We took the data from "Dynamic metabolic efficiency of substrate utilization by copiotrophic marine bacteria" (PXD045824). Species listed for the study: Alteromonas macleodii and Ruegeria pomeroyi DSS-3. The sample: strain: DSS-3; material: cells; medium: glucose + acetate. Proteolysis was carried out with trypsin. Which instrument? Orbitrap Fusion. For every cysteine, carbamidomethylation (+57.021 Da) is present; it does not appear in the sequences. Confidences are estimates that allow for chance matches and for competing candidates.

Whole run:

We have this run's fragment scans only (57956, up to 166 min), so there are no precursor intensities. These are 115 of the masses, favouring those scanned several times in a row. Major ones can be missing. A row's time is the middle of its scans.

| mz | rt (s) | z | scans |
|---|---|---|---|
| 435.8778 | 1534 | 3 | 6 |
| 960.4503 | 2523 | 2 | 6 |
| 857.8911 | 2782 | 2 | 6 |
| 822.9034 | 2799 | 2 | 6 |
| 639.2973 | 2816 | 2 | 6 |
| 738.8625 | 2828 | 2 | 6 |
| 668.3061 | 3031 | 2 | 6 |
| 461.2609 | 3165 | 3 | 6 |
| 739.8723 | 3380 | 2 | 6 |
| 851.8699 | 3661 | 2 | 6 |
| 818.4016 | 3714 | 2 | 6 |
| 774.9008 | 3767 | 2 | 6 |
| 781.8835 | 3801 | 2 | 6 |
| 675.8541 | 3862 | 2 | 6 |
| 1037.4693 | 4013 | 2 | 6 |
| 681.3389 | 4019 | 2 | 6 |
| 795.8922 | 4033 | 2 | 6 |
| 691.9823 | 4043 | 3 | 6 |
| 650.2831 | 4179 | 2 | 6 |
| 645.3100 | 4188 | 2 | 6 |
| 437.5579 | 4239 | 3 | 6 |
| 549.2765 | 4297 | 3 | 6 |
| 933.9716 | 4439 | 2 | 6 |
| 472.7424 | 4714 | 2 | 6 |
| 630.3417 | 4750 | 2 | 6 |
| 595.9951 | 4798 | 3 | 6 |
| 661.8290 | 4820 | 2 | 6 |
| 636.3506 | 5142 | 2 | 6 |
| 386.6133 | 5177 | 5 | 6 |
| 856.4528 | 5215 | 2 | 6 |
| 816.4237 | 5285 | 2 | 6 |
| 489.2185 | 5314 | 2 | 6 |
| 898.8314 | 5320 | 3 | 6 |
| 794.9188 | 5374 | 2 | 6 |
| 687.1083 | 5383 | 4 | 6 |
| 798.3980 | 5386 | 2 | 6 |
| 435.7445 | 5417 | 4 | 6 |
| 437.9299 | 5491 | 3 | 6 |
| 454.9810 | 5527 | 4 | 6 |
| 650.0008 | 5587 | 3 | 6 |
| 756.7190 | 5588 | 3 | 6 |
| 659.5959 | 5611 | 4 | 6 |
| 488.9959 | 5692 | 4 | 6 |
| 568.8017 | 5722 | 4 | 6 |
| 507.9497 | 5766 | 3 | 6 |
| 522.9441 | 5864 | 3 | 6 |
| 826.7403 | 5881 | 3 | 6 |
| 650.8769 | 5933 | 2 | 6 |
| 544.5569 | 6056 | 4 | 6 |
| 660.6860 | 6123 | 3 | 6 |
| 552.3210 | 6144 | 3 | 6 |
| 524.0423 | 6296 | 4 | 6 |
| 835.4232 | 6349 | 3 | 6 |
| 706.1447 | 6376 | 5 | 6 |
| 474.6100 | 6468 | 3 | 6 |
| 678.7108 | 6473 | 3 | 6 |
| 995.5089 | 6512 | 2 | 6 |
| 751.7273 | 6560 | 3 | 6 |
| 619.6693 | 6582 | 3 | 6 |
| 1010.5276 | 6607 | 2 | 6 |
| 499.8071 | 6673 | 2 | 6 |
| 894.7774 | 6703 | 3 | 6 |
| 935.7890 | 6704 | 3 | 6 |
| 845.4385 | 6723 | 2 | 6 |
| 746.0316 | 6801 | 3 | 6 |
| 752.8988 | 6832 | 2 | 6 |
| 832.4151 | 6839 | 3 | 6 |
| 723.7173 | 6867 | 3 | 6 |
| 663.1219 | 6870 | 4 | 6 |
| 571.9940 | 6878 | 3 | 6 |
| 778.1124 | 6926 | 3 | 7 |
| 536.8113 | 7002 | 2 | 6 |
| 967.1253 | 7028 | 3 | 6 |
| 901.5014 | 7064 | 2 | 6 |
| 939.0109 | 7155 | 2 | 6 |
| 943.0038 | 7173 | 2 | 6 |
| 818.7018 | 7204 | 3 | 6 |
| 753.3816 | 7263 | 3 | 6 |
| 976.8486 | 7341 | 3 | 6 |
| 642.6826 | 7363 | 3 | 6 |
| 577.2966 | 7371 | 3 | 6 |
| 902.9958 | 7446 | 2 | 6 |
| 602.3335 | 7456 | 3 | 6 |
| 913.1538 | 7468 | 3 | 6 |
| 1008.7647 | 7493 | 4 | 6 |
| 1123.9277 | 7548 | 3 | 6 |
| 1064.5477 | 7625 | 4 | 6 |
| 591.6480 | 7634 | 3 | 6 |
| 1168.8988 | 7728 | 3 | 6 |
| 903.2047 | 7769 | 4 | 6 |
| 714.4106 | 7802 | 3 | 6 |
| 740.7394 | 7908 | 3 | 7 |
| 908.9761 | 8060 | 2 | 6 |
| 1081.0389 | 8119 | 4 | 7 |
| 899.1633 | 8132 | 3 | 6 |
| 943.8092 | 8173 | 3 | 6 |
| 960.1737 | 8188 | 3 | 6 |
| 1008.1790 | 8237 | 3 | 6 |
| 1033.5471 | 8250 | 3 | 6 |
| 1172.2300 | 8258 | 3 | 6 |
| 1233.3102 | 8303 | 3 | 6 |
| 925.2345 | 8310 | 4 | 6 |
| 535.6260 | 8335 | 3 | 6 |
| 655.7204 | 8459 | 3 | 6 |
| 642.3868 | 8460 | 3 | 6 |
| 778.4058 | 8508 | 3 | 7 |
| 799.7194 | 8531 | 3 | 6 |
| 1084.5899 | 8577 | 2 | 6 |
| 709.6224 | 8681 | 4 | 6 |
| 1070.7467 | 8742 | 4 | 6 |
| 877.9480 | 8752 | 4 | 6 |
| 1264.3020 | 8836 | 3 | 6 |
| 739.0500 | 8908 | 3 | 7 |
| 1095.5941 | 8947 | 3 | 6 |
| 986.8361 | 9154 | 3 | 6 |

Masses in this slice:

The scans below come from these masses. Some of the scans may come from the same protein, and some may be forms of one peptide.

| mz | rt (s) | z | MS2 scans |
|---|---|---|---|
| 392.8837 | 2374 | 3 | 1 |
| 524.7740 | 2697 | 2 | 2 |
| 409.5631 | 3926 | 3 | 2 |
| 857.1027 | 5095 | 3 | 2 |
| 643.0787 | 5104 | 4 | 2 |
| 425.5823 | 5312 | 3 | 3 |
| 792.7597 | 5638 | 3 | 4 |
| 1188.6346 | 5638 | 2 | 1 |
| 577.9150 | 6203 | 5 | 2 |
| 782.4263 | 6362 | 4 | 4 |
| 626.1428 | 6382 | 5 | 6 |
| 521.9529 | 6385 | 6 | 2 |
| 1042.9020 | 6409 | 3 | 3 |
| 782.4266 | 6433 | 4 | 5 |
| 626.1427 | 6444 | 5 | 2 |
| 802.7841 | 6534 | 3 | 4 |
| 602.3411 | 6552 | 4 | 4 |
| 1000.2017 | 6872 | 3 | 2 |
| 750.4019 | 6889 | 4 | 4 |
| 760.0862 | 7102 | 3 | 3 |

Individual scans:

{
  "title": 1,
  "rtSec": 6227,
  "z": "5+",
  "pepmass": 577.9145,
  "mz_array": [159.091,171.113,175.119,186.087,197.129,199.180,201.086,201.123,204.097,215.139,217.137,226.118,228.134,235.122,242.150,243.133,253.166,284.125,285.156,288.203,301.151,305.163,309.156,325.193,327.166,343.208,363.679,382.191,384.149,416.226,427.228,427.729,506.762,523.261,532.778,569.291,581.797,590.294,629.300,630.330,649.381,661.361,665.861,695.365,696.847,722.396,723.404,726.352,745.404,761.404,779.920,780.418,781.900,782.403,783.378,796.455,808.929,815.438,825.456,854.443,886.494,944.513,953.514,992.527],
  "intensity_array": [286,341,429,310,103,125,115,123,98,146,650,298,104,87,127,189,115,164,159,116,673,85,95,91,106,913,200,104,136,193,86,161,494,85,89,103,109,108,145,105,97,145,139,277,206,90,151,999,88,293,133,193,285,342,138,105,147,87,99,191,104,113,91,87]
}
Top candidate: MIHKNWAELIKPTQLEVKPGNDPAR - probable, 90%
Protein: DNA-directed RNA polymerase subunit alpha (rpoA, Q5LW32)
Interpreted peaks:
726.352 y7
343.208 y3
217.137 a2
175.119 y1
761.404 y14^2
159.091 imm(W)
363.679 y7^2
854.443 y8
284.125 int(DPA)
427.729 y8^2
629.300 y6
384.149 int(PGND)
327.166 int(PTQ)
382.191 b3
569.291 int(PTQLE)
825.456 y15^2
309.156 int(PTQ-18)
953.514 y9
722.396 b12-18^2
532.778 y10-18^2

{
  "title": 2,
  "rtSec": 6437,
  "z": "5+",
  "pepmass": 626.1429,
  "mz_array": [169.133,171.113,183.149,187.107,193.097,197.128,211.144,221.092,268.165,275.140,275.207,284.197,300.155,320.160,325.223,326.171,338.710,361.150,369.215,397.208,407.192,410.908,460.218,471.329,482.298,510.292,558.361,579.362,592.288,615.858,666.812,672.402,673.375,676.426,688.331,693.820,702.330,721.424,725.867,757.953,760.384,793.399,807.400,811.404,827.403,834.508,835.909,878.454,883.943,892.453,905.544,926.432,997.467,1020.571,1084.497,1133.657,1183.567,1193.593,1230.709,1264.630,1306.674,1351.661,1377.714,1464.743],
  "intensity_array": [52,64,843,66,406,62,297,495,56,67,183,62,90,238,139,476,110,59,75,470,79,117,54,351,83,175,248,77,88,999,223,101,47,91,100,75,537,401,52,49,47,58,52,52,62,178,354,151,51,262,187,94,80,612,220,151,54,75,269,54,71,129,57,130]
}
Top candidate: GYVSADKNRPEDAPIGLIPIDAIYSPVKK - secure, 99%
Protein: DNA-directed RNA polymerase subunit alpha (rpoA, Q5LW32)
Interpreted peaks:
615.858 y11^2
183.149 int(PI-28)
1020.571 y9
702.330 b13^2
221.092 b2
326.171 int(PID)
397.208 int(DAPI)
193.097 a2
721.424 y6
835.909 b16^2
471.329 y4
211.144 int(PI)
1230.709 y11
892.453 b17^2
558.361 y5
320.160 b3
666.812 b12^2
905.544 y8
275.207 y2
834.508 y7
510.292 int(PIDAI)
1133.657 y10
325.223 int(PVK)
410.908 y11^3
672.402 y12^2
300.155 int(IDA)
407.192 b4
693.820 b13-17^2
187.107 int(VS)
171.113 int(IG)
284.197 int(IGL)
197.128 int(PV)
827.403 b16-17^2
268.165 int(PIG)
460.218 b5-18
807.400 b15^2
169.133 int(PV-28)
883.943 b17-17^2

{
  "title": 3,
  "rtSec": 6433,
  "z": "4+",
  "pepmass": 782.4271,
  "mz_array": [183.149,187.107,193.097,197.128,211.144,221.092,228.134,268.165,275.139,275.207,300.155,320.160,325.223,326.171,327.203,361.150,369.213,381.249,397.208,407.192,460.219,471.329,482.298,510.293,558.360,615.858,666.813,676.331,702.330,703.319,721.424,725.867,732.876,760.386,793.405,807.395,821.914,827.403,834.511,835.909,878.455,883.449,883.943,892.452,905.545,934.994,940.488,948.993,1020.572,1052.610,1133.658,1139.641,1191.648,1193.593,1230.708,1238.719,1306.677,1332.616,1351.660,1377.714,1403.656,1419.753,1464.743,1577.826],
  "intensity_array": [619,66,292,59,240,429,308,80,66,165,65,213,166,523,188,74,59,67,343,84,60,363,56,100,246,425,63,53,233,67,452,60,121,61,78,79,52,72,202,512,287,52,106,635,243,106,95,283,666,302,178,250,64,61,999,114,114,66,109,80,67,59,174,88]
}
The same neutral mass as scan 2, in a different charge state and at about the same time. Recurring here: that scan's y5, y6, y7, y8, y9, y10, y11 and y11^2.
Top candidate: GYVSADKNRPEDAPIGLIPIDAIYSPVKK - secure, 99%
Protein: DNA-directed RNA polymerase subunit alpha (rpoA, Q5LW32)
Interpreted peaks:
1230.708 y11
1020.572 y9
892.452 b17^2
183.149 int(PI-28)
326.171 int(PID)
835.909 b16^2
721.424 y6
221.092 b2
615.858 y11^2
471.329 y4
397.208 int(DAPI)
193.097 a2
948.993 b18^2
558.360 y5
905.545 y8
211.144 int(PI)
702.330 b13^2
320.160 b3
834.511 y7
1133.658 y10
325.223 int(PVK)
275.207 y2
883.943 b17-17^2
510.293 int(PIDAI)
940.488 b18-17^2
407.192 b4
268.165 int(PIG)
807.395 b15^2
827.403 b16-17^2
1403.656 b13
381.249 int(PIGL)
187.107 int(VS)
1332.616 b12
300.155 int(IDA)
666.813 b12^2
460.219 b5-18
197.128 int(PV)
883.449 b17-18^2

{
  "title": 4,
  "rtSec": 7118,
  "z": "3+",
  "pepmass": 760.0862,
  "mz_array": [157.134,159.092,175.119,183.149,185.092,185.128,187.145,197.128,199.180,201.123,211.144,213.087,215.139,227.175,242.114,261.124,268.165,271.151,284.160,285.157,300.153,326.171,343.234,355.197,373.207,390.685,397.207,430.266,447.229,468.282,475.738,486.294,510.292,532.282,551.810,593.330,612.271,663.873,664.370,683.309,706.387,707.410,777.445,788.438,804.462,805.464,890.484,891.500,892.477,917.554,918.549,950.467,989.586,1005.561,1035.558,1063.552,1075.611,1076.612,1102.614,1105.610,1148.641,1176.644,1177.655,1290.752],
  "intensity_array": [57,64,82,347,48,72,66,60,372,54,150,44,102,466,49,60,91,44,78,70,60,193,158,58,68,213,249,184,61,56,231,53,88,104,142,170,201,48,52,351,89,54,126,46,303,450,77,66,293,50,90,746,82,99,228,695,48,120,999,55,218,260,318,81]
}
Top candidate: NRPEDAPIGLIPIDAIYSPVK - secure, 99%
Protein: DNA-directed RNA polymerase subunit alpha (rpoA, Q5LW32)
Interpreted peaks:
1102.614 y10
950.467 b9
1063.552 b10
227.175 int(LI)
199.180 int(LI-28)
683.309 b6
183.149 int(PI-28)
1177.655 b11 M+1
892.477 y8
1176.644 b11
397.207 int(DAPI)
475.738 b9^2
1035.558 a10
1148.641 a11
390.685 b7^2
612.271 b5
326.171 int(PID)
430.266 y4
593.330 y5
343.234 y3
211.144 int(PI)
551.810 y10^2
777.445 y7
532.282 b10^2
1005.561 y9
268.165 int(PIG)
510.292 int(PIDAI)
284.160 int(SPV)
185.128 int(AI)
891.500 y17^2
447.229 b8^2
300.153 int(IDA)
197.128 int(PV)
157.134 int(AI-28)
185.092 int(SP)
271.151 b2

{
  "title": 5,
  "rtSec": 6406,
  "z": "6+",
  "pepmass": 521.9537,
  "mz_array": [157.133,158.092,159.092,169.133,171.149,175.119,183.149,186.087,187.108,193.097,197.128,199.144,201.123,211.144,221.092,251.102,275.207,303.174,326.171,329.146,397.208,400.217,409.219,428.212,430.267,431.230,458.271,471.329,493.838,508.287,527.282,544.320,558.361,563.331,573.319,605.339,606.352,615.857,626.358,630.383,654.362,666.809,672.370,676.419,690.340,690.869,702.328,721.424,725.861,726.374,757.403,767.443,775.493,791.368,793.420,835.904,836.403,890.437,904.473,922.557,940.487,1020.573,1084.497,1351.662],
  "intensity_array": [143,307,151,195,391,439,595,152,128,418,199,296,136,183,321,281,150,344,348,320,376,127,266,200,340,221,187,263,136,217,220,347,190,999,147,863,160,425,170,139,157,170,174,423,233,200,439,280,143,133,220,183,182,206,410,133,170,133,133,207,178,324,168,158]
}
The same neutral mass as scan 2, in a different charge state. The peaks in common include that scan's b13^2, b16^2, y2, y4, y5, y6, y9 and y11^2.
Top candidate: GYVSADKNRPEDAPIGLIPIDAIYSPVKK - probable, 90%
Protein: DNA-directed RNA polymerase subunit alpha (rpoA, Q5LW32)
Interpreted peaks:
702.328 b13^2
615.857 y11^2
193.097 a2
1020.573 y9
221.092 b2
721.424 y6
471.329 y4
558.361 y5
940.487 b18-17^2
836.403 b16^2 M+1
666.809 b12^2
275.207 y2
835.904 b16^2
Probably mixed in: VVVDNVFSTPVFSR, charge 3, m/z 522.62; its peaks: y1 175.119, b2 199.144, y3 409.219, y4 508.287, b5 527.282, y5 605.339, y7 793.420

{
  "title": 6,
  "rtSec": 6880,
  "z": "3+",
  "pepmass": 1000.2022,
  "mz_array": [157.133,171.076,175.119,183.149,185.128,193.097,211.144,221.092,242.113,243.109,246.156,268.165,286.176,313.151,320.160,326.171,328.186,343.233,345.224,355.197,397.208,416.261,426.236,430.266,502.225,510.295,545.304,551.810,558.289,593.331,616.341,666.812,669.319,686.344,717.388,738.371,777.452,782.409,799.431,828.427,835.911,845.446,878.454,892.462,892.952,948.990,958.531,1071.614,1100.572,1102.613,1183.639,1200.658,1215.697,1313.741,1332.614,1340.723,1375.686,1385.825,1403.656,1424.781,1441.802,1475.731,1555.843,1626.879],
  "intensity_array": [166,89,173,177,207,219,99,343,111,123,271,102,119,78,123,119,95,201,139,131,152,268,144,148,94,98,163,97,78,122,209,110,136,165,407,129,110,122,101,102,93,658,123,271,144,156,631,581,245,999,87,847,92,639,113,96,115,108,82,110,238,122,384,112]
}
Against scan 2, this peptide measures about 128.09 Da lighter. Recurring here: scan 2's b2, b3, b12^2 and b16^2. Shifted by that mass: scan 2's y4 to 343.233 (y3 here), y5 to 430.266 (y4 here), y6 to 593.331 (y5 here), y8 to 777.452 (y7 here), y11 to 1102.613 (y10 here).
Top candidate: GYVSADKNRPEDAPIGLIPIDAIYSPVK - probable, 90%
Protein: DNA-directed RNA polymerase subunit alpha (rpoA, Q5LW32)
Interpreted peaks:
1102.613 y10
221.092 b2
193.097 a2
343.233 y3
948.990 b18^2
397.208 int(DAPI)
430.266 y4
320.160 b3
593.331 y5
326.171 int(PID)
1332.614 b12
666.812 b12^2
777.452 y7
268.165 int(PIG)
510.295 int(PIDAI)
551.810 y10^2
835.911 b16^2
1215.697 y11
1403.656 b13
Probably mixed in: AITSANQLELLQTAEAVAR, charge 2, m/z 1000.04; its peaks: y1 175.119, b2 185.128, y2 246.156, b3 286.176, y3 345.224, y4 416.261, y5 545.304, b6 558.289, y6 616.341, b7 686.344, y7 717.388, b8 799.431, y8 845.446, y9 958.531, y10 1071.614, y11 1200.658, y12 1313.741, y13 1441.802, y14 1555.843, y15 1626.879

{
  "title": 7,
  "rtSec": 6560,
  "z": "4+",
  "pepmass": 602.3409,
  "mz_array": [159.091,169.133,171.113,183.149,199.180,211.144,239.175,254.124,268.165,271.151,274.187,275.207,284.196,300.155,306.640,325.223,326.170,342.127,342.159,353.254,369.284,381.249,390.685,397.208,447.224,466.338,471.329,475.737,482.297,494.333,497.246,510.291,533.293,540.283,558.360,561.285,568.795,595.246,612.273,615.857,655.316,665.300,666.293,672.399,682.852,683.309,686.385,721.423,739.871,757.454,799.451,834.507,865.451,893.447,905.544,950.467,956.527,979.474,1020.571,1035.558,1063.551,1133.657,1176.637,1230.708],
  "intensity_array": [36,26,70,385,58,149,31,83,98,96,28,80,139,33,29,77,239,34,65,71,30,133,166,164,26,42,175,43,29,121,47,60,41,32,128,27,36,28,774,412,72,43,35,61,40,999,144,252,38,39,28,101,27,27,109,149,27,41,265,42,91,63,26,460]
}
Against scan 4, the neutral mass is about 128.10 Da heavier. Shared peaks include that scan's b5, b6, b7^2, b8^2, b9, b9^2, b10 and b11. Shifted by that mass: that scan's y3 to 471.329 (y4 here), y4 to 558.360 (y5 here), y5 to 721.423 (y6 here), y7 to 905.544 (y8 here), y8 to 1020.571 (y9 here).
Top candidate: NRPEDAPIGLIPIDAIYSPVKK - secure, 99%
Protein: DNA-directed RNA polymerase subunit alpha (rpoA, Q5LW32)
Interpreted peaks:
683.309 b6
612.273 b5
1230.708 y11
615.857 y11^2
183.149 int(PI-28)
1020.571 y9
721.423 y6
326.170 int(PID)
471.329 y4
390.685 b7^2
397.208 int(DAPI)
211.144 int(PI)
950.467 b9
284.196 int(IGL)
381.249 int(PIGL)
558.360 y5
494.333 int(PIGLI)
905.544 y8
834.507 y7
268.165 int(PIG)
271.151 b2
1063.551 b10
254.124 b2-17
275.207 y2
325.223 int(PVK)
655.316 a6
171.113 int(IG)
342.159 b6^2
1133.657 y10
672.399 y12^2
510.291 int(PIDAI)
497.246 b4
475.737 b9^2
665.300 b6-18
1035.558 a10
757.454 y14^2
342.127 int(PED)
300.155 int(IDA)
306.640 b5^2
595.246 b5-17
893.447 b8
865.451 a8
447.224 b8^2
1176.637 b11

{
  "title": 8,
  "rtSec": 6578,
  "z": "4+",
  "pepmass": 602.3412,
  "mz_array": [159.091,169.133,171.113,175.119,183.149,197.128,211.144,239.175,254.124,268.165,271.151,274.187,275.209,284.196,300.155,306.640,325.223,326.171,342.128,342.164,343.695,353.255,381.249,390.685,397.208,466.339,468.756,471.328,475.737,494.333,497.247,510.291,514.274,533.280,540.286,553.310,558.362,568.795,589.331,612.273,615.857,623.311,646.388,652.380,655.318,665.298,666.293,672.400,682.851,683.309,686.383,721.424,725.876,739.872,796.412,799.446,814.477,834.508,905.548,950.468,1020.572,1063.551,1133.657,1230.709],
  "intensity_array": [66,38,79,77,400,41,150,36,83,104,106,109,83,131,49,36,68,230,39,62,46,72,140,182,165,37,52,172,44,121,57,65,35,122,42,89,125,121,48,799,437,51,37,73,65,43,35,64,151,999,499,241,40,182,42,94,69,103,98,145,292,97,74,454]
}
The same precursor as scan 7 and at about the same time. Shared peaks include that scan's y6, y7, y8, y9, y10, y11, y11^2 and y12^2.
Top candidate: NRPEDAPIGLIPIDAIYSPVKK - secure, 99%
Protein: DNA-directed RNA polymerase subunit alpha (rpoA, Q5LW32)
Interpreted peaks:
683.309 b6
612.273 b5
1230.709 y11
615.857 y11^2
183.149 int(PI-28)
1020.572 y9
721.424 y6
326.171 int(PID)
390.685 b7^2
471.328 y4
397.208 int(DAPI)
211.144 int(PI)
950.468 b9
381.249 int(PIGL)
284.196 int(IGL)
558.362 y5
494.333 int(PIGLI)
271.151 b2
268.165 int(PIG)
834.508 y7
905.548 y8
1063.551 b10
275.209 y2
254.124 b2-17
171.113 int(IG)
1133.657 y10
325.223 int(PVK)
510.291 int(PIDAI)
655.318 a6
672.400 y12^2
497.247 b4
300.155 int(IDA)
475.737 b9^2
665.298 b6-18
197.128 int(PV)
342.128 int(PED)
169.133 int(PV-28)
306.640 b5^2
Probably mixed in: RAPVEVFHEALDNIKPSVEVR, charge 4, m/z 602.08; its peaks: y1 175.119, y2 274.187, b5 553.310, y5 589.331, b6 652.380, y6 686.383, b7 799.446, y7 814.477

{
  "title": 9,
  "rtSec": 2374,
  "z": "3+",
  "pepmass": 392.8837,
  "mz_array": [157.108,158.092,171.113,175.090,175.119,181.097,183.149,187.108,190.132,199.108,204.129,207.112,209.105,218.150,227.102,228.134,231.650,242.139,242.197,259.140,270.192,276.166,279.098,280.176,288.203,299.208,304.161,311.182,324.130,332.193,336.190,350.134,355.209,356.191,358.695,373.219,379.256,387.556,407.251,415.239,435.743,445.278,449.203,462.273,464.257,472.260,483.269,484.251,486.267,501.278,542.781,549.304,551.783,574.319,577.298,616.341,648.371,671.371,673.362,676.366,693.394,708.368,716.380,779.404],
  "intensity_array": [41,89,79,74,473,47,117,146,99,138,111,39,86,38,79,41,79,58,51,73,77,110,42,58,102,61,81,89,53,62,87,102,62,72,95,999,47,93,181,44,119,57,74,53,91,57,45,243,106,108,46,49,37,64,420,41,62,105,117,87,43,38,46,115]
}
Top candidate: KVAYDVQPTR - secure, 99%
Protein: DNA-directed RNA polymerase subunit alpha (rpoA, Q5LW32)
Interpreted peaks:
373.219 y3
175.119 y1
577.298 b5
484.251 y4-17
199.108 int(PT)
276.166 y2
501.278 y4
350.134 int(AYD)
158.092 y1-17
676.366 b6
171.113 int(VA)
449.203 int(VAYD)
259.140 y2-17
356.191 y3-17
355.209 y3-18
648.371 a6
299.208 b3
242.139 y4-18^2
462.273 b4
549.304 a5
181.097 int(PT-18)
483.269 y4-18
279.098 int(YD)
157.108 y1-18
228.134 int(VQ)

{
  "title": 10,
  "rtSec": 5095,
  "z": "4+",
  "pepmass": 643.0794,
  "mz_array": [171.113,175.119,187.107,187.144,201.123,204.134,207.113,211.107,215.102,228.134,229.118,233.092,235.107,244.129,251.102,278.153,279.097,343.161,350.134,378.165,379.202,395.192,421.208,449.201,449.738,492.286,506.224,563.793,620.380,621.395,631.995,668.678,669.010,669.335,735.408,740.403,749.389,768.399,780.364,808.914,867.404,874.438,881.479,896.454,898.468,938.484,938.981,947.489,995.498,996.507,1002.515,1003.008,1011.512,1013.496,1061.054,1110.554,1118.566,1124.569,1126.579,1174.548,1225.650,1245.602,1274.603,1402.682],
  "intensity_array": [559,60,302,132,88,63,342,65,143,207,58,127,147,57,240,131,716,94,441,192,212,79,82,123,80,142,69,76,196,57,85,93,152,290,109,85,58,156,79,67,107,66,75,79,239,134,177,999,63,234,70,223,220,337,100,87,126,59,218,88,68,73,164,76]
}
Top candidate: VAYDVQPTREGQVLDYDKLTMK - secure, 99%
Protein: DNA-directed RNA polymerase subunit alpha (rpoA, Q5LW32)
Interpreted peaks:
947.489 y16^2
279.097 int(YD)
171.113 b2
350.134 int(AYD)
207.113 int(AY-28)
1013.496 y8
187.107 int(DV-28)
669.335 int(PTREGQ)
251.102 int(YD-28)
898.468 y7
1003.008 y17-17^2
1011.512 y17^2
1126.579 y9
379.202 y3
228.134 int(VQ)
620.380 y5
378.165 int(YDV)
938.981 y16-17^2
235.107 int(AY)
215.102 int(DV)
492.286 y4
938.484 y16-18^2
278.153 y2
1118.566 y19^2
449.201 b4
735.408 y6
1061.054 y18^2
343.161 int(DVQ)
201.123 int(LD-28)
631.995 y16^3
421.208 a4
449.738 y7^2
563.793 y9^2
1002.515 y17-18^2
506.224 int(YDVQ)
1225.650 y10
229.118 int(LD)
244.129 int(DK)

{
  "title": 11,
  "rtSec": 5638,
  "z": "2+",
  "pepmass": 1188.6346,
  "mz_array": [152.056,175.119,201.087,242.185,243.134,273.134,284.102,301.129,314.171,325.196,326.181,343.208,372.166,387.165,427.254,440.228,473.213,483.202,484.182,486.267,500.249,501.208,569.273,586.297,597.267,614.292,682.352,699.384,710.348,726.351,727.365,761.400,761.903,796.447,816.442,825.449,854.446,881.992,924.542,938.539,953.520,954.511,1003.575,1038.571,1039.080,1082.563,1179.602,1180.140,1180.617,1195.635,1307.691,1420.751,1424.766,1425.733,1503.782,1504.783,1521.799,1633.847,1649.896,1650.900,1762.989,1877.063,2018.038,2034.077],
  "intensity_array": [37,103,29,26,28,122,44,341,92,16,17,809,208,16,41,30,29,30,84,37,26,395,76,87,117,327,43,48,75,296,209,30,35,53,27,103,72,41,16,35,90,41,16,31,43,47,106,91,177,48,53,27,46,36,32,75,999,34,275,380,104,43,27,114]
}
Compared with scan 1, this peptide measures about 509.28 Da lighter. The peaks in common include that scan's y1, y3, y7, y8, y9, y14^2 and y15^2.
Top candidate: NWAELIKPTQLEVKPGNDPAR - secure, 99%
Protein: DNA-directed RNA polymerase subunit alpha (rpoA, Q5LW32)
Interpreted peaks:
1521.799 y14
343.208 y3
501.208 b4
1650.900 b14
301.129 b2
614.292 b5
726.351 y7
1649.896 y15
727.365 b6
372.166 b3
273.134 a2
597.267 b5-17
2034.077 b18
1762.989 y16
175.119 y1
825.449 y15^2
314.171 int(AEL)
953.520 y9
586.297 a5
484.182 b4-17
710.348 b6-17
1504.783 y14-17
854.446 y8
1195.635 y11
699.384 a6
1082.563 y10
1424.766 y13
284.102 b2-17
1039.080 y19^2 M+1
881.992 y16^2
427.254 int(AELI)
761.903 b13^2
938.539 y17^2
1503.782 y14-18
1038.571 y19^2
483.202 b4-18
761.400 y14^2
440.228 y4-18
473.213 a4
201.087 int(AE)
243.134 int(EL)
816.442 y15-18^2
500.249 int(WAEL)
242.185 int(IK)
326.181 y3-17
325.196 y3-18
387.165 int(WAE)

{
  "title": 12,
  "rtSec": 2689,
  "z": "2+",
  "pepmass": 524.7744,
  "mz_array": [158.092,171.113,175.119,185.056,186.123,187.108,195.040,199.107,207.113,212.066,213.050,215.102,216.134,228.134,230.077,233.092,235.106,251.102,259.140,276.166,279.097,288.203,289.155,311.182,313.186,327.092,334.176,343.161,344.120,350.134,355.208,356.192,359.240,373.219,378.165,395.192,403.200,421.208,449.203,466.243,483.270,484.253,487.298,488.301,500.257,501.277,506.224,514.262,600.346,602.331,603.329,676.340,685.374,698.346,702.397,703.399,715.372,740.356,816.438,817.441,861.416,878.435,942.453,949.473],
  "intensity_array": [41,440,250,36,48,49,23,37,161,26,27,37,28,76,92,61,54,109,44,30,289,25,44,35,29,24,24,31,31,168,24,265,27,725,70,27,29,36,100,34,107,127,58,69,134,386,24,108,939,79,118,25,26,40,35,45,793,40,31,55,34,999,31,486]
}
Relative to scan 9, the neutral mass is about 128.10 Da lighter. Shared peaks include scan 9's y1, y2, y3 and y4. Moved by the same mass: that scan's b3 to 171.113 (b2 here), b4 to 334.176 (b3 here), b5 to 449.203 (b4 here).
Top candidate: VAYDVQPTR - secure, 99%
Protein: DNA-directed RNA polymerase subunit alpha (rpoA, Q5LW32)
Interpreted peaks:
878.435 y7
600.346 y5
715.372 y6
373.219 y3
949.473 y8
171.113 b2
501.277 y4
279.097 int(YD)
356.192 y3-17
175.119 y1
350.134 int(AYD)
207.113 int(AY-28)
484.253 y4-17
251.102 int(YD-28)
483.270 y4-18
449.203 b4
228.134 int(VQ)
378.165 int(YDV)
235.106 int(AY)
187.108 int(DV-28)
259.140 y2-17
158.092 y1-17
698.346 y6-17
199.107 int(PT)
215.102 int(DV)
421.208 a4
861.416 y7-17
343.161 int(DVQ)
276.166 y2
355.208 y3-18
506.224 int(YDVQ)
334.176 b3

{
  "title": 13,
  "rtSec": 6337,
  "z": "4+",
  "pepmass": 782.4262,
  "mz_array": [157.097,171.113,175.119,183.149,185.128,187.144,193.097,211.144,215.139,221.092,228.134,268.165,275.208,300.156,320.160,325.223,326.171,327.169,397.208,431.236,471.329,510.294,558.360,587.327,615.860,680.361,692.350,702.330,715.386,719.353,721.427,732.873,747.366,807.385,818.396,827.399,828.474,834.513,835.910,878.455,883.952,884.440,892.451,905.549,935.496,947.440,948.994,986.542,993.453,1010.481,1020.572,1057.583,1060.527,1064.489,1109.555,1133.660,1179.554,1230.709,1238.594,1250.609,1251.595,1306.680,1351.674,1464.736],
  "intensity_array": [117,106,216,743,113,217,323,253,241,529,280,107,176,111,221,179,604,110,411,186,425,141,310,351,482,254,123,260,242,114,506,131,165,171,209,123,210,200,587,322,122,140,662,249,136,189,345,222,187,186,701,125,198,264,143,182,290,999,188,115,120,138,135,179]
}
Same neutral mass as scan 2, in a different charge state, but 2 min earlier. The peaks in common include that scan's y5, y6, y7, y8, y9, y10, y11 and y11^2.
Top candidate: GYVSADKNRPEDAPIGLIPIDAIYSPVKK - secure, 99%
Protein: DNA-directed RNA polymerase subunit alpha (rpoA, Q5LW32)
Interpreted peaks:
1230.709 y11
183.149 int(PI-28)
1020.572 y9
892.451 b17^2
326.171 int(PID)
835.910 b16^2
221.092 b2
721.427 y6
615.860 y11^2
471.329 y4
397.208 int(DAPI)
948.994 b18^2
193.097 a2
558.360 y5
702.330 b13^2
211.144 int(PI)
905.549 y8
320.160 b3
834.513 y7
1133.660 y10
325.223 int(PVK)
275.208 y2
510.294 int(PIDAI)
827.399 b16-17^2
185.128 int(AI)
300.156 int(IDA)
268.165 int(PIG)
171.113 int(IG)

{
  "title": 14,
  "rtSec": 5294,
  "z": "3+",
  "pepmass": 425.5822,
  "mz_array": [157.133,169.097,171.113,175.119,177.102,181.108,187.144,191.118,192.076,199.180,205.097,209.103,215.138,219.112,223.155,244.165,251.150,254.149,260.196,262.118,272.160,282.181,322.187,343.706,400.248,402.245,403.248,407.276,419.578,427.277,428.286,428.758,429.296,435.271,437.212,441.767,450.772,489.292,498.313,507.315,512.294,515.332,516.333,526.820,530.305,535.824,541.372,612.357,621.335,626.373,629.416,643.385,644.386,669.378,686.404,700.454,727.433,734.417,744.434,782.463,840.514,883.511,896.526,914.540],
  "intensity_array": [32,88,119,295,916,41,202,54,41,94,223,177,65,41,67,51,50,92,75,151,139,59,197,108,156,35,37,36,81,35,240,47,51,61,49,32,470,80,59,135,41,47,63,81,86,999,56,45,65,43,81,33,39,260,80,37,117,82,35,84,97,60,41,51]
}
Top candidate: GFGLTLGNALRR - secure, 99%
Protein: DNA-directed RNA polymerase subunit alpha (rpoA, Q5LW32)
Interpreted peaks:
535.824 y10^2
177.102 a2
450.772 y8^2
175.119 y1
669.378 y6-17
205.097 b2
187.144 int(LT-28)
400.248 y7^2
262.118 b3
272.160 int(GLT)
507.315 y9^2
171.113 int(GL)
343.706 y6^2
254.149 int(GLT-18)
782.463 y7-17
419.578 precursor-18^3
526.820 y10-18^2
686.404 y6
215.138 int(LT)
883.511 y8-17
498.313 y4-17
612.357 y5-17
427.277 y3-17
441.767 y8-18^2
Probably mixed in: ILAHIADIPALK, charge 3, m/z 425.60; its peaks: y2 260.196, y4 428.286, b4 435.271, y5 541.372, y7 727.433, b7 734.417, y8 840.514

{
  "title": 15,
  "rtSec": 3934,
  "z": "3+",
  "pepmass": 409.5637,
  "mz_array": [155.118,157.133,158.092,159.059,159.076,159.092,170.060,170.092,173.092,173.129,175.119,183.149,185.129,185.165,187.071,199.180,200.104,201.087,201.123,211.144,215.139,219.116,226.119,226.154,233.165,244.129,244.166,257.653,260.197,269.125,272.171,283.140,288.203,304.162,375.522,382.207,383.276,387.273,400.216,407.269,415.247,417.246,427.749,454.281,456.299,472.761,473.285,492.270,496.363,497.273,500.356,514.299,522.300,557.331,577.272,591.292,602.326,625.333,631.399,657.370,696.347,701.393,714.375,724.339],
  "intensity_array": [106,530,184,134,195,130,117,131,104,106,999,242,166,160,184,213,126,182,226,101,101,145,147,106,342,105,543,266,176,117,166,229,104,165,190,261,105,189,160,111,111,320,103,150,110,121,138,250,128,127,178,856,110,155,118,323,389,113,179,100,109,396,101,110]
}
Top candidate: QATVIAEPLER - secure, 99%
Protein: DNA-directed RNA polymerase subunit alpha (rpoA, Q5LW32)
Interpreted peaks:
175.119 y1
514.299 y4
417.246 y3
257.653 y4^2
382.207 b4-18
283.140 b3-18
158.092 y1-17
304.162 y2
400.216 b4
497.273 y4-17
200.104 b2
625.333 y5-18
714.375 y6

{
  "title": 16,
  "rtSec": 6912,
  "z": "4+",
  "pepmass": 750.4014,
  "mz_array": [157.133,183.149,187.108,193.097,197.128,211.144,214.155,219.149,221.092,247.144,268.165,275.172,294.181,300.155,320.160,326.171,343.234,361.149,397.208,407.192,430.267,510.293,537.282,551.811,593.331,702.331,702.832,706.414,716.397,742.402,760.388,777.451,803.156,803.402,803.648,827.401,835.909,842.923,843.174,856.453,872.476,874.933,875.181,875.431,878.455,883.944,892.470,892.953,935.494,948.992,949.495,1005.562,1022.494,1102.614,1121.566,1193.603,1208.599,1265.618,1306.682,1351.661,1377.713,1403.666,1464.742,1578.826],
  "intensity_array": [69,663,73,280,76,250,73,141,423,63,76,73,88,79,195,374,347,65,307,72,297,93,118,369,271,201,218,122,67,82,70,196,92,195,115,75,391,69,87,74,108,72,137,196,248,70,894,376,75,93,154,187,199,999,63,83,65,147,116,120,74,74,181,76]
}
Same neutral mass as scan 6, at another charge. Shared peaks include that scan's b16^2, b18^2, y3, y4, y5, y7, y10 and y10^2.
Top candidate: GYVSADKNRPEDAPIGLIPIDAIYSPVK - probable, 90%
Protein: DNA-directed RNA polymerase subunit alpha (rpoA, Q5LW32)
Interpreted peaks:
1102.614 y10
892.470 y8
183.149 int(PI-28)
221.092 b2
835.909 b16^2
326.171 int(PID)
551.811 y10^2
343.234 y3
397.208 int(DAPI)
430.267 y4
193.097 a2
593.331 y5
211.144 int(PI)
702.832 b13^2 M+1
702.331 b13^2
777.451 y7
320.160 b3
1005.562 y9
949.495 b18^2 M+1
706.414 y6
948.992 b18^2
510.293 int(PIDAI)
300.155 int(IDA)
197.128 int(PV)
268.165 int(PIG)
827.401 b16-17^2
1403.666 b13
187.108 int(VS)
407.192 b4
883.944 b17-17^2
Probably mixed in: LNKDSALNMGSVEDQLGWFK, charge 3, m/z 751.37; its peaks: y2 294.181, y4 537.282, b8 856.453, y8 1022.494, y9 1121.566, y10 1208.599, y11 1265.618

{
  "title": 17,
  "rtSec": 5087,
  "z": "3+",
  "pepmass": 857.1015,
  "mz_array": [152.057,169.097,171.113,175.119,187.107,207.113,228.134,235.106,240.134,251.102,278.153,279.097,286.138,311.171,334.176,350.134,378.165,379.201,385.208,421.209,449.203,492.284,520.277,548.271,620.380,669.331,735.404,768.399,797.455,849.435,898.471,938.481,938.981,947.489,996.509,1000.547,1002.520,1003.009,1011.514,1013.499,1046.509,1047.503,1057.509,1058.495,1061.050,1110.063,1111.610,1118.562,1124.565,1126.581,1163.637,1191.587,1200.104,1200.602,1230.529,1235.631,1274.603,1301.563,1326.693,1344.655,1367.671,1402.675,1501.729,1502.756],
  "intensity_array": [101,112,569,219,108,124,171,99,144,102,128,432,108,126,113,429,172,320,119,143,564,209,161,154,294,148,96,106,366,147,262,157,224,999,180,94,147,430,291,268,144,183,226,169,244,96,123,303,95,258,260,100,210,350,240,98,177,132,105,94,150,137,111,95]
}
The same neutral mass as scan 10, at another charge and at about the same time. The peaks in common include that scan's y6, y7, y8, y9, y16^2, y17^2, y18^2 and y19^2.
Top candidate: VAYDVQPTREGQVLDYDKLTMK - secure, 99%
Protein: DNA-directed RNA polymerase subunit alpha (rpoA, Q5LW32)
Interpreted peaks:
947.489 y16^2
171.113 b2
449.203 b4
279.097 int(YD)
1003.009 y17-17^2
350.134 int(AYD)
1200.602 y20^2 M+1
379.201 y3
1118.562 y19^2
620.380 y5
1011.514 y17^2
1013.499 y8
898.471 y7
1126.581 y9
1061.050 y18^2
938.981 y16-17^2
1200.104 y20^2
492.284 y4
378.165 int(YDV)
228.134 int(VQ)
520.277 a5
938.481 y16-18^2
548.271 b5
669.331 int(PTREGQ)
1002.520 y17-18^2
421.209 a4
278.153 y2
207.113 int(AY-28)
334.176 b3
251.102 int(YD-28)
1191.587 y20-17^2
235.106 int(AY)
1110.063 y19-17^2
735.404 y6
1344.655 b12

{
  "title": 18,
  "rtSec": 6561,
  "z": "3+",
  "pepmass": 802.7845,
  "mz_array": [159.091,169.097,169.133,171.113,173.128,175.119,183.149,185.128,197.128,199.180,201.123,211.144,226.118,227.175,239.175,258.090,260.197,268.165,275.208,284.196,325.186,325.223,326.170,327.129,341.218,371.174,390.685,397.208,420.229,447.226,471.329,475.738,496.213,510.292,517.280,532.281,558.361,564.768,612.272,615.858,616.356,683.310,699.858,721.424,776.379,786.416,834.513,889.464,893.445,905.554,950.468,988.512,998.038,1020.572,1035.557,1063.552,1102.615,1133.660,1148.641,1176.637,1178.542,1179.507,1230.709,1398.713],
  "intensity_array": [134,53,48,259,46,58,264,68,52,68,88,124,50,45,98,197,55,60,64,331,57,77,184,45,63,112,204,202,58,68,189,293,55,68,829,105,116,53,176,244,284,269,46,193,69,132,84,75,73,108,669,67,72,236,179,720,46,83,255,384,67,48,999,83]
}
The same neutral mass as scan 7, in a different charge state and at about the same time. Shared peaks include that scan's y5, y6, y7, y8, y9, y10, y11 and y11^2.
Top candidate: NRPEDAPIGLIPIDAIYSPVKK - secure, 99%
Protein: DNA-directed RNA polymerase subunit alpha (rpoA, Q5LW32)
Interpreted peaks:
1230.709 y11
1063.552 b10
950.468 b9
1176.637 b11
284.196 int(IGL)
475.738 b9^2
616.356 y11^2 M+1
683.310 b6
183.149 int(PI-28)
171.113 int(IG)
1148.641 a11
615.858 y11^2
1020.572 y9
390.685 b7^2
397.208 int(DAPI)
721.424 y6
471.329 y4
326.170 int(PID)
1035.557 a10
612.272 b5
211.144 int(PI)
558.361 y5
905.554 y8
532.281 b10^2
834.513 y7
1133.660 y10
325.223 int(PVK)
893.445 b8
185.128 int(AI)
199.180 int(LI-28)
510.292 int(PIDAI)
447.226 b8^2
275.208 y2
268.165 int(PIG)
169.097 int(AP)
197.128 int(PV)
169.133 int(PV-28)
227.175 int(LI)

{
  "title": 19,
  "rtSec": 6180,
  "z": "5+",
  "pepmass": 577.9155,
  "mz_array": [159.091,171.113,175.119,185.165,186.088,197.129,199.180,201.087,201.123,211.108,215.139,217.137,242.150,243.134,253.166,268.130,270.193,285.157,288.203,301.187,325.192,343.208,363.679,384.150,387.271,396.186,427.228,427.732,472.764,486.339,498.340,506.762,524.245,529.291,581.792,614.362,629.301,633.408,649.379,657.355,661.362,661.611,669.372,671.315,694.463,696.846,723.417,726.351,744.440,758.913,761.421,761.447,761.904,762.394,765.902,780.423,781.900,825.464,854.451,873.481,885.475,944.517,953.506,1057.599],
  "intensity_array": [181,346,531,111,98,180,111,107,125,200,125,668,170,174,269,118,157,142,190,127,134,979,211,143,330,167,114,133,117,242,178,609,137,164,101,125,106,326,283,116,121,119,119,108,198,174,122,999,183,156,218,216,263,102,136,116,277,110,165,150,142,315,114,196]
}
The same precursor as scan 1. Recurring here: that scan's y3, y6, y7, y7^2, y8, y8^2, y9 and y15^2.
Top candidate: MIHKNWAELIKPTQLEVKPGNDPAR - probable, 90%
Protein: DNA-directed RNA polymerase subunit alpha (rpoA, Q5LW32)
Interpreted peaks:
726.351 y7
343.208 y3
217.137 a2
175.119 y1
363.679 y7^2
159.091 imm(W)
854.451 y8
873.481 y16-17^2
384.150 int(PGND)
427.732 y8^2
953.506 y9
825.464 y15^2
629.301 y6

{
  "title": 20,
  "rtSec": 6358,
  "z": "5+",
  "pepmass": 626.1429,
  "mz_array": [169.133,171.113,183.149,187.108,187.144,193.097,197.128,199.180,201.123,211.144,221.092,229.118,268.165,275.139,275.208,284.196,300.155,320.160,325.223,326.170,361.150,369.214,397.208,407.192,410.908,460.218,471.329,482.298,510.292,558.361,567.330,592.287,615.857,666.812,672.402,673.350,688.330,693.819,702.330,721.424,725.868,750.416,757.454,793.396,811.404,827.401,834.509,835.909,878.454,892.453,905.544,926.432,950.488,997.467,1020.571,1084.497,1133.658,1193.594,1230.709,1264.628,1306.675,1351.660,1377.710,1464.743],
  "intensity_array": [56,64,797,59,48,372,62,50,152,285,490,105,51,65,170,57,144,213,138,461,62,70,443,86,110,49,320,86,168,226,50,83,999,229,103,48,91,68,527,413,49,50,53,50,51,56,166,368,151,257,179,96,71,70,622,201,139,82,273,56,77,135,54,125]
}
Same precursor as scan 2. Recurring here: scan 2's y7, y8, y9, y10, y11, y11^2, y11^3 and y12^2.
Top candidate: GYVSADKNRPEDAPIGLIPIDAIYSPVKK - secure, 99%
Protein: DNA-directed RNA polymerase subunit alpha (rpoA, Q5LW32)
Interpreted peaks:
615.857 y11^2
183.149 int(PI-28)
1020.571 y9
702.330 b13^2
221.092 b2
326.170 int(PID)
397.208 int(DAPI)
721.424 y6
193.097 a2
835.909 b16^2
471.329 y4
211.144 int(PI)
1230.709 y11
892.453 b17^2
666.812 b12^2
558.361 y5
320.160 b3
905.544 y8
275.208 y2
510.292 int(PIDAI)
834.509 y7
201.123 int(ID-28)
300.155 int(IDA)
1133.658 y10
325.223 int(PVK)
410.908 y11^3
229.118 int(ID)
672.402 y12^2
407.192 b4
693.819 b13-17^2
171.113 int(IG)
197.128 int(PV)
187.108 int(VS)
284.196 int(IGL)
169.133 int(PV-28)
827.401 b16-17^2
757.454 y14^2
268.165 int(PIG)
567.330 y10^2
460.218 b5-18
673.350 int(PIDAIY)

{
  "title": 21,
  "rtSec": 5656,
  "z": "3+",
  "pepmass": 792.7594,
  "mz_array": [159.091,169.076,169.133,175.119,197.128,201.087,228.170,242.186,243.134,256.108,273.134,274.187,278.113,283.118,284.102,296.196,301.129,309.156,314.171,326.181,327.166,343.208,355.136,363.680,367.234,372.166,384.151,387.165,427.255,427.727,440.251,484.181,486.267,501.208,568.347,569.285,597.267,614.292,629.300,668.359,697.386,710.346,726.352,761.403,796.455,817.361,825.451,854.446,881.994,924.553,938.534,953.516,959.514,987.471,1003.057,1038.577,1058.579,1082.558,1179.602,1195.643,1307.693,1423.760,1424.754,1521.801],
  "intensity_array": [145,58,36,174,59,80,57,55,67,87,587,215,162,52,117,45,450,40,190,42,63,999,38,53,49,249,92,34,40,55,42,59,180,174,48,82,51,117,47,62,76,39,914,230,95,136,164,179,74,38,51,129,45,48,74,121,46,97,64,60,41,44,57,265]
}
Same neutral mass as scan 11, in a different charge state and at about the same time. Recurring here: that scan's y11, y13, y14, y14^2, y15^2, y16^2, y17^2 and y19^2.
Top candidate: NWAELIKPTQLEVKPGNDPAR - secure, 99%
Protein: DNA-directed RNA polymerase subunit alpha (rpoA, Q5LW32)
Interpreted peaks:
343.208 y3
726.352 y7
273.134 a2
301.129 b2
1521.801 y14
372.166 b3
761.403 y14^2
314.171 int(AEL)
854.446 y8
175.119 y1
501.208 b4
825.451 y15^2
159.091 imm(W)
953.516 y9
1038.577 y19^2
284.102 b2-17
614.292 b5
1082.558 y10
384.151 int(PGND)
201.087 int(AE)
881.994 y16^2
1003.057 y18^2
243.134 int(EL)
327.166 int(PTQ)
668.359 int(PTQLEV)
1195.643 y11
484.181 b4-17
228.170 int(VK)
1424.754 y13
427.727 y8^2
242.186 int(IK)
363.680 y7^2
283.118 b2-18
597.267 b5-17
938.534 y17^2
629.300 y6
1423.760 b12
326.181 y3-17
440.251 int(PTQL)
427.255 int(AELI)
309.156 int(PTQ-18)
710.346 b6-17
355.136 b3-17
387.165 int(WAE)

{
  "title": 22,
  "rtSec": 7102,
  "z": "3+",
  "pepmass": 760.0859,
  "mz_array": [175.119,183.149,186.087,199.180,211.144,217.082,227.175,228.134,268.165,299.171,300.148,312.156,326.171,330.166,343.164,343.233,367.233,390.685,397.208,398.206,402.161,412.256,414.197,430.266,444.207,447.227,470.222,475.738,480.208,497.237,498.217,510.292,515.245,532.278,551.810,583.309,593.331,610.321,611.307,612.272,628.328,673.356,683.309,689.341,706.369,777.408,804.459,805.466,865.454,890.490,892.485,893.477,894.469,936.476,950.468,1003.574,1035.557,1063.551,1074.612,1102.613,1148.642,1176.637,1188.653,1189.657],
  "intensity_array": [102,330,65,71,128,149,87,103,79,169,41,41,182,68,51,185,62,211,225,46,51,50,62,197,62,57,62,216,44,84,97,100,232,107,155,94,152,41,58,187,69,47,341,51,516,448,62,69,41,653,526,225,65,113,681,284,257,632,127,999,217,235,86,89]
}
The same precursor as scan 4 and at about the same time. Shared peaks include that scan's b10, b10^2, b11, y3, y4, y5, y10 and y10^2.
Top candidate: NRPEDAPIGLIPIDAIYSPVK - secure, 99%
Protein: DNA-directed RNA polymerase subunit alpha (rpoA, Q5LW32)
Interpreted peaks:
1102.613 y10
950.468 b9
1063.551 b10
683.309 b6
183.149 int(PI-28)
1035.557 a10
1176.637 b11
397.208 int(DAPI)
1148.642 a11
475.738 b9^2
390.685 b7^2
430.266 y4
612.272 b5
343.233 y3
326.171 int(PID)
551.810 y10^2
593.331 y5
211.144 int(PI)
532.278 b10^2
510.292 int(PIDAI)
227.175 int(LI)
268.165 int(PIG)
199.180 int(LI-28)
447.227 b8^2
412.256 y4-18
673.356 int(PIDAIY)

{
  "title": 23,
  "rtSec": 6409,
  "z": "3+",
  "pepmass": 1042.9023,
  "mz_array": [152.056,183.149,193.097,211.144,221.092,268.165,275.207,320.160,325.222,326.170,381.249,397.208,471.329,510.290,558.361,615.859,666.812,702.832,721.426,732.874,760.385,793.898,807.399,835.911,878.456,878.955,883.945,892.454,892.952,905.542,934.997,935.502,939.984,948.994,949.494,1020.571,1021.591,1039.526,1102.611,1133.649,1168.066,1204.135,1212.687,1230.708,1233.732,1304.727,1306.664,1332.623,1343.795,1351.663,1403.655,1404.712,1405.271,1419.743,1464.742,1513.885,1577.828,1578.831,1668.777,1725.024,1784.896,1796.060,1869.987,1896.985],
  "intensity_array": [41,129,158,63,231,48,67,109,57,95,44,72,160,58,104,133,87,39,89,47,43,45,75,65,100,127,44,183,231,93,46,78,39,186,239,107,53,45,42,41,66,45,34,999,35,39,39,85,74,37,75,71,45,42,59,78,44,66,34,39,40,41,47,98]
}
The same neutral mass as scan 3, at another charge and at about the same time. Recurring here: scan 3's y4, y5, y6, y8, y9, y10, y11 and y11^2.
Top candidate: GYVSADKNRPEDAPIGLIPIDAIYSPVKK - secure, 99%
Protein: DNA-directed RNA polymerase subunit alpha (rpoA, Q5LW32)
Interpreted peaks:
1230.708 y11
949.494 b18^2 M+1
221.092 b2
892.952 b17^2 M+1
948.994 b18^2
892.454 b17^2
471.329 y4
193.097 a2
615.859 y11^2
183.149 int(PI-28)
320.160 b3
1020.571 y9
558.361 y5
1896.985 b18
326.170 int(PID)
905.542 y8
721.426 y6
666.812 b12^2
1332.623 b12
1513.885 y14
1403.655 b13
807.399 b15^2
1343.795 y12
397.208 int(DAPI)
275.207 y2
835.911 b16^2
211.144 int(PI)
510.290 int(PIDAI)
325.222 int(PVK)
268.165 int(PIG)
381.249 int(PIGL)
883.945 b17-17^2
1133.649 y10
939.984 b18-18^2
1212.687 y11-18

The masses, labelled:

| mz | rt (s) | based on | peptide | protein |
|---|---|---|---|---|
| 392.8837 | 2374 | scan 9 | KVAYDVQPTR | rpoA |
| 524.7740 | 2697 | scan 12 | VAYDVQPTR | rpoA |
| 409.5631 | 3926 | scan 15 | QATVIAEPLER | rpoA |
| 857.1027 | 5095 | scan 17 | VAYDVQPTREGQVLDYDKLTMK | rpoA |
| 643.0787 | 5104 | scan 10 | VAYDVQPTREGQVLDYDKLTMK | rpoA |
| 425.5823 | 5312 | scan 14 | GFGLTLGNALRR | rpoA |
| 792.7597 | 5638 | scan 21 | NWAELIKPTQLEVKPGNDPAR | rpoA |
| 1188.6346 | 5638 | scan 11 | NWAELIKPTQLEVKPGNDPAR | rpoA |
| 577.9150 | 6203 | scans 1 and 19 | MIHKNWAELIKPTQLEVKPGNDPAR | rpoA |
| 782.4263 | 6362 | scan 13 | GYVSADKNRPEDAPIGLIPIDAIYSPVKK | rpoA |
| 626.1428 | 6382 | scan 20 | GYVSADKNRPEDAPIGLIPIDAIYSPVKK | rpoA |
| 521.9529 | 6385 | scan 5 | GYVSADKNRPEDAPIGLIPIDAIYSPVKK | rpoA |
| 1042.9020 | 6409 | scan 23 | GYVSADKNRPEDAPIGLIPIDAIYSPVKK | rpoA |
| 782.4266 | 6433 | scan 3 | GYVSADKNRPEDAPIGLIPIDAIYSPVKK | rpoA |
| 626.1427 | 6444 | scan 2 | GYVSADKNRPEDAPIGLIPIDAIYSPVKK | rpoA |
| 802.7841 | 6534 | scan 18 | NRPEDAPIGLIPIDAIYSPVKK | rpoA |
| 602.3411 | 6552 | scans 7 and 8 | NRPEDAPIGLIPIDAIYSPVKK | rpoA |
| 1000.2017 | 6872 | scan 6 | GYVSADKNRPEDAPIGLIPIDAIYSPVK | rpoA |
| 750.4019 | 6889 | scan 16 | GYVSADKNRPEDAPIGLIPIDAIYSPVK | rpoA |
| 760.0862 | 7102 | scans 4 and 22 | NRPEDAPIGLIPIDAIYSPVK | rpoA |

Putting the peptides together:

- Scans 1, 2, 3, 4, 5, 6, 7, 8, 9, 10, 11, 12, 13, 14, 15, 16, 17, 18, 19, 20, 21, 22 and 23: 11 peptides of DNA-directed RNA polymerase subunit alpha (rpoA, Q5LW32). These scans cover residues 1-48 and 153-203 of its 338 residues.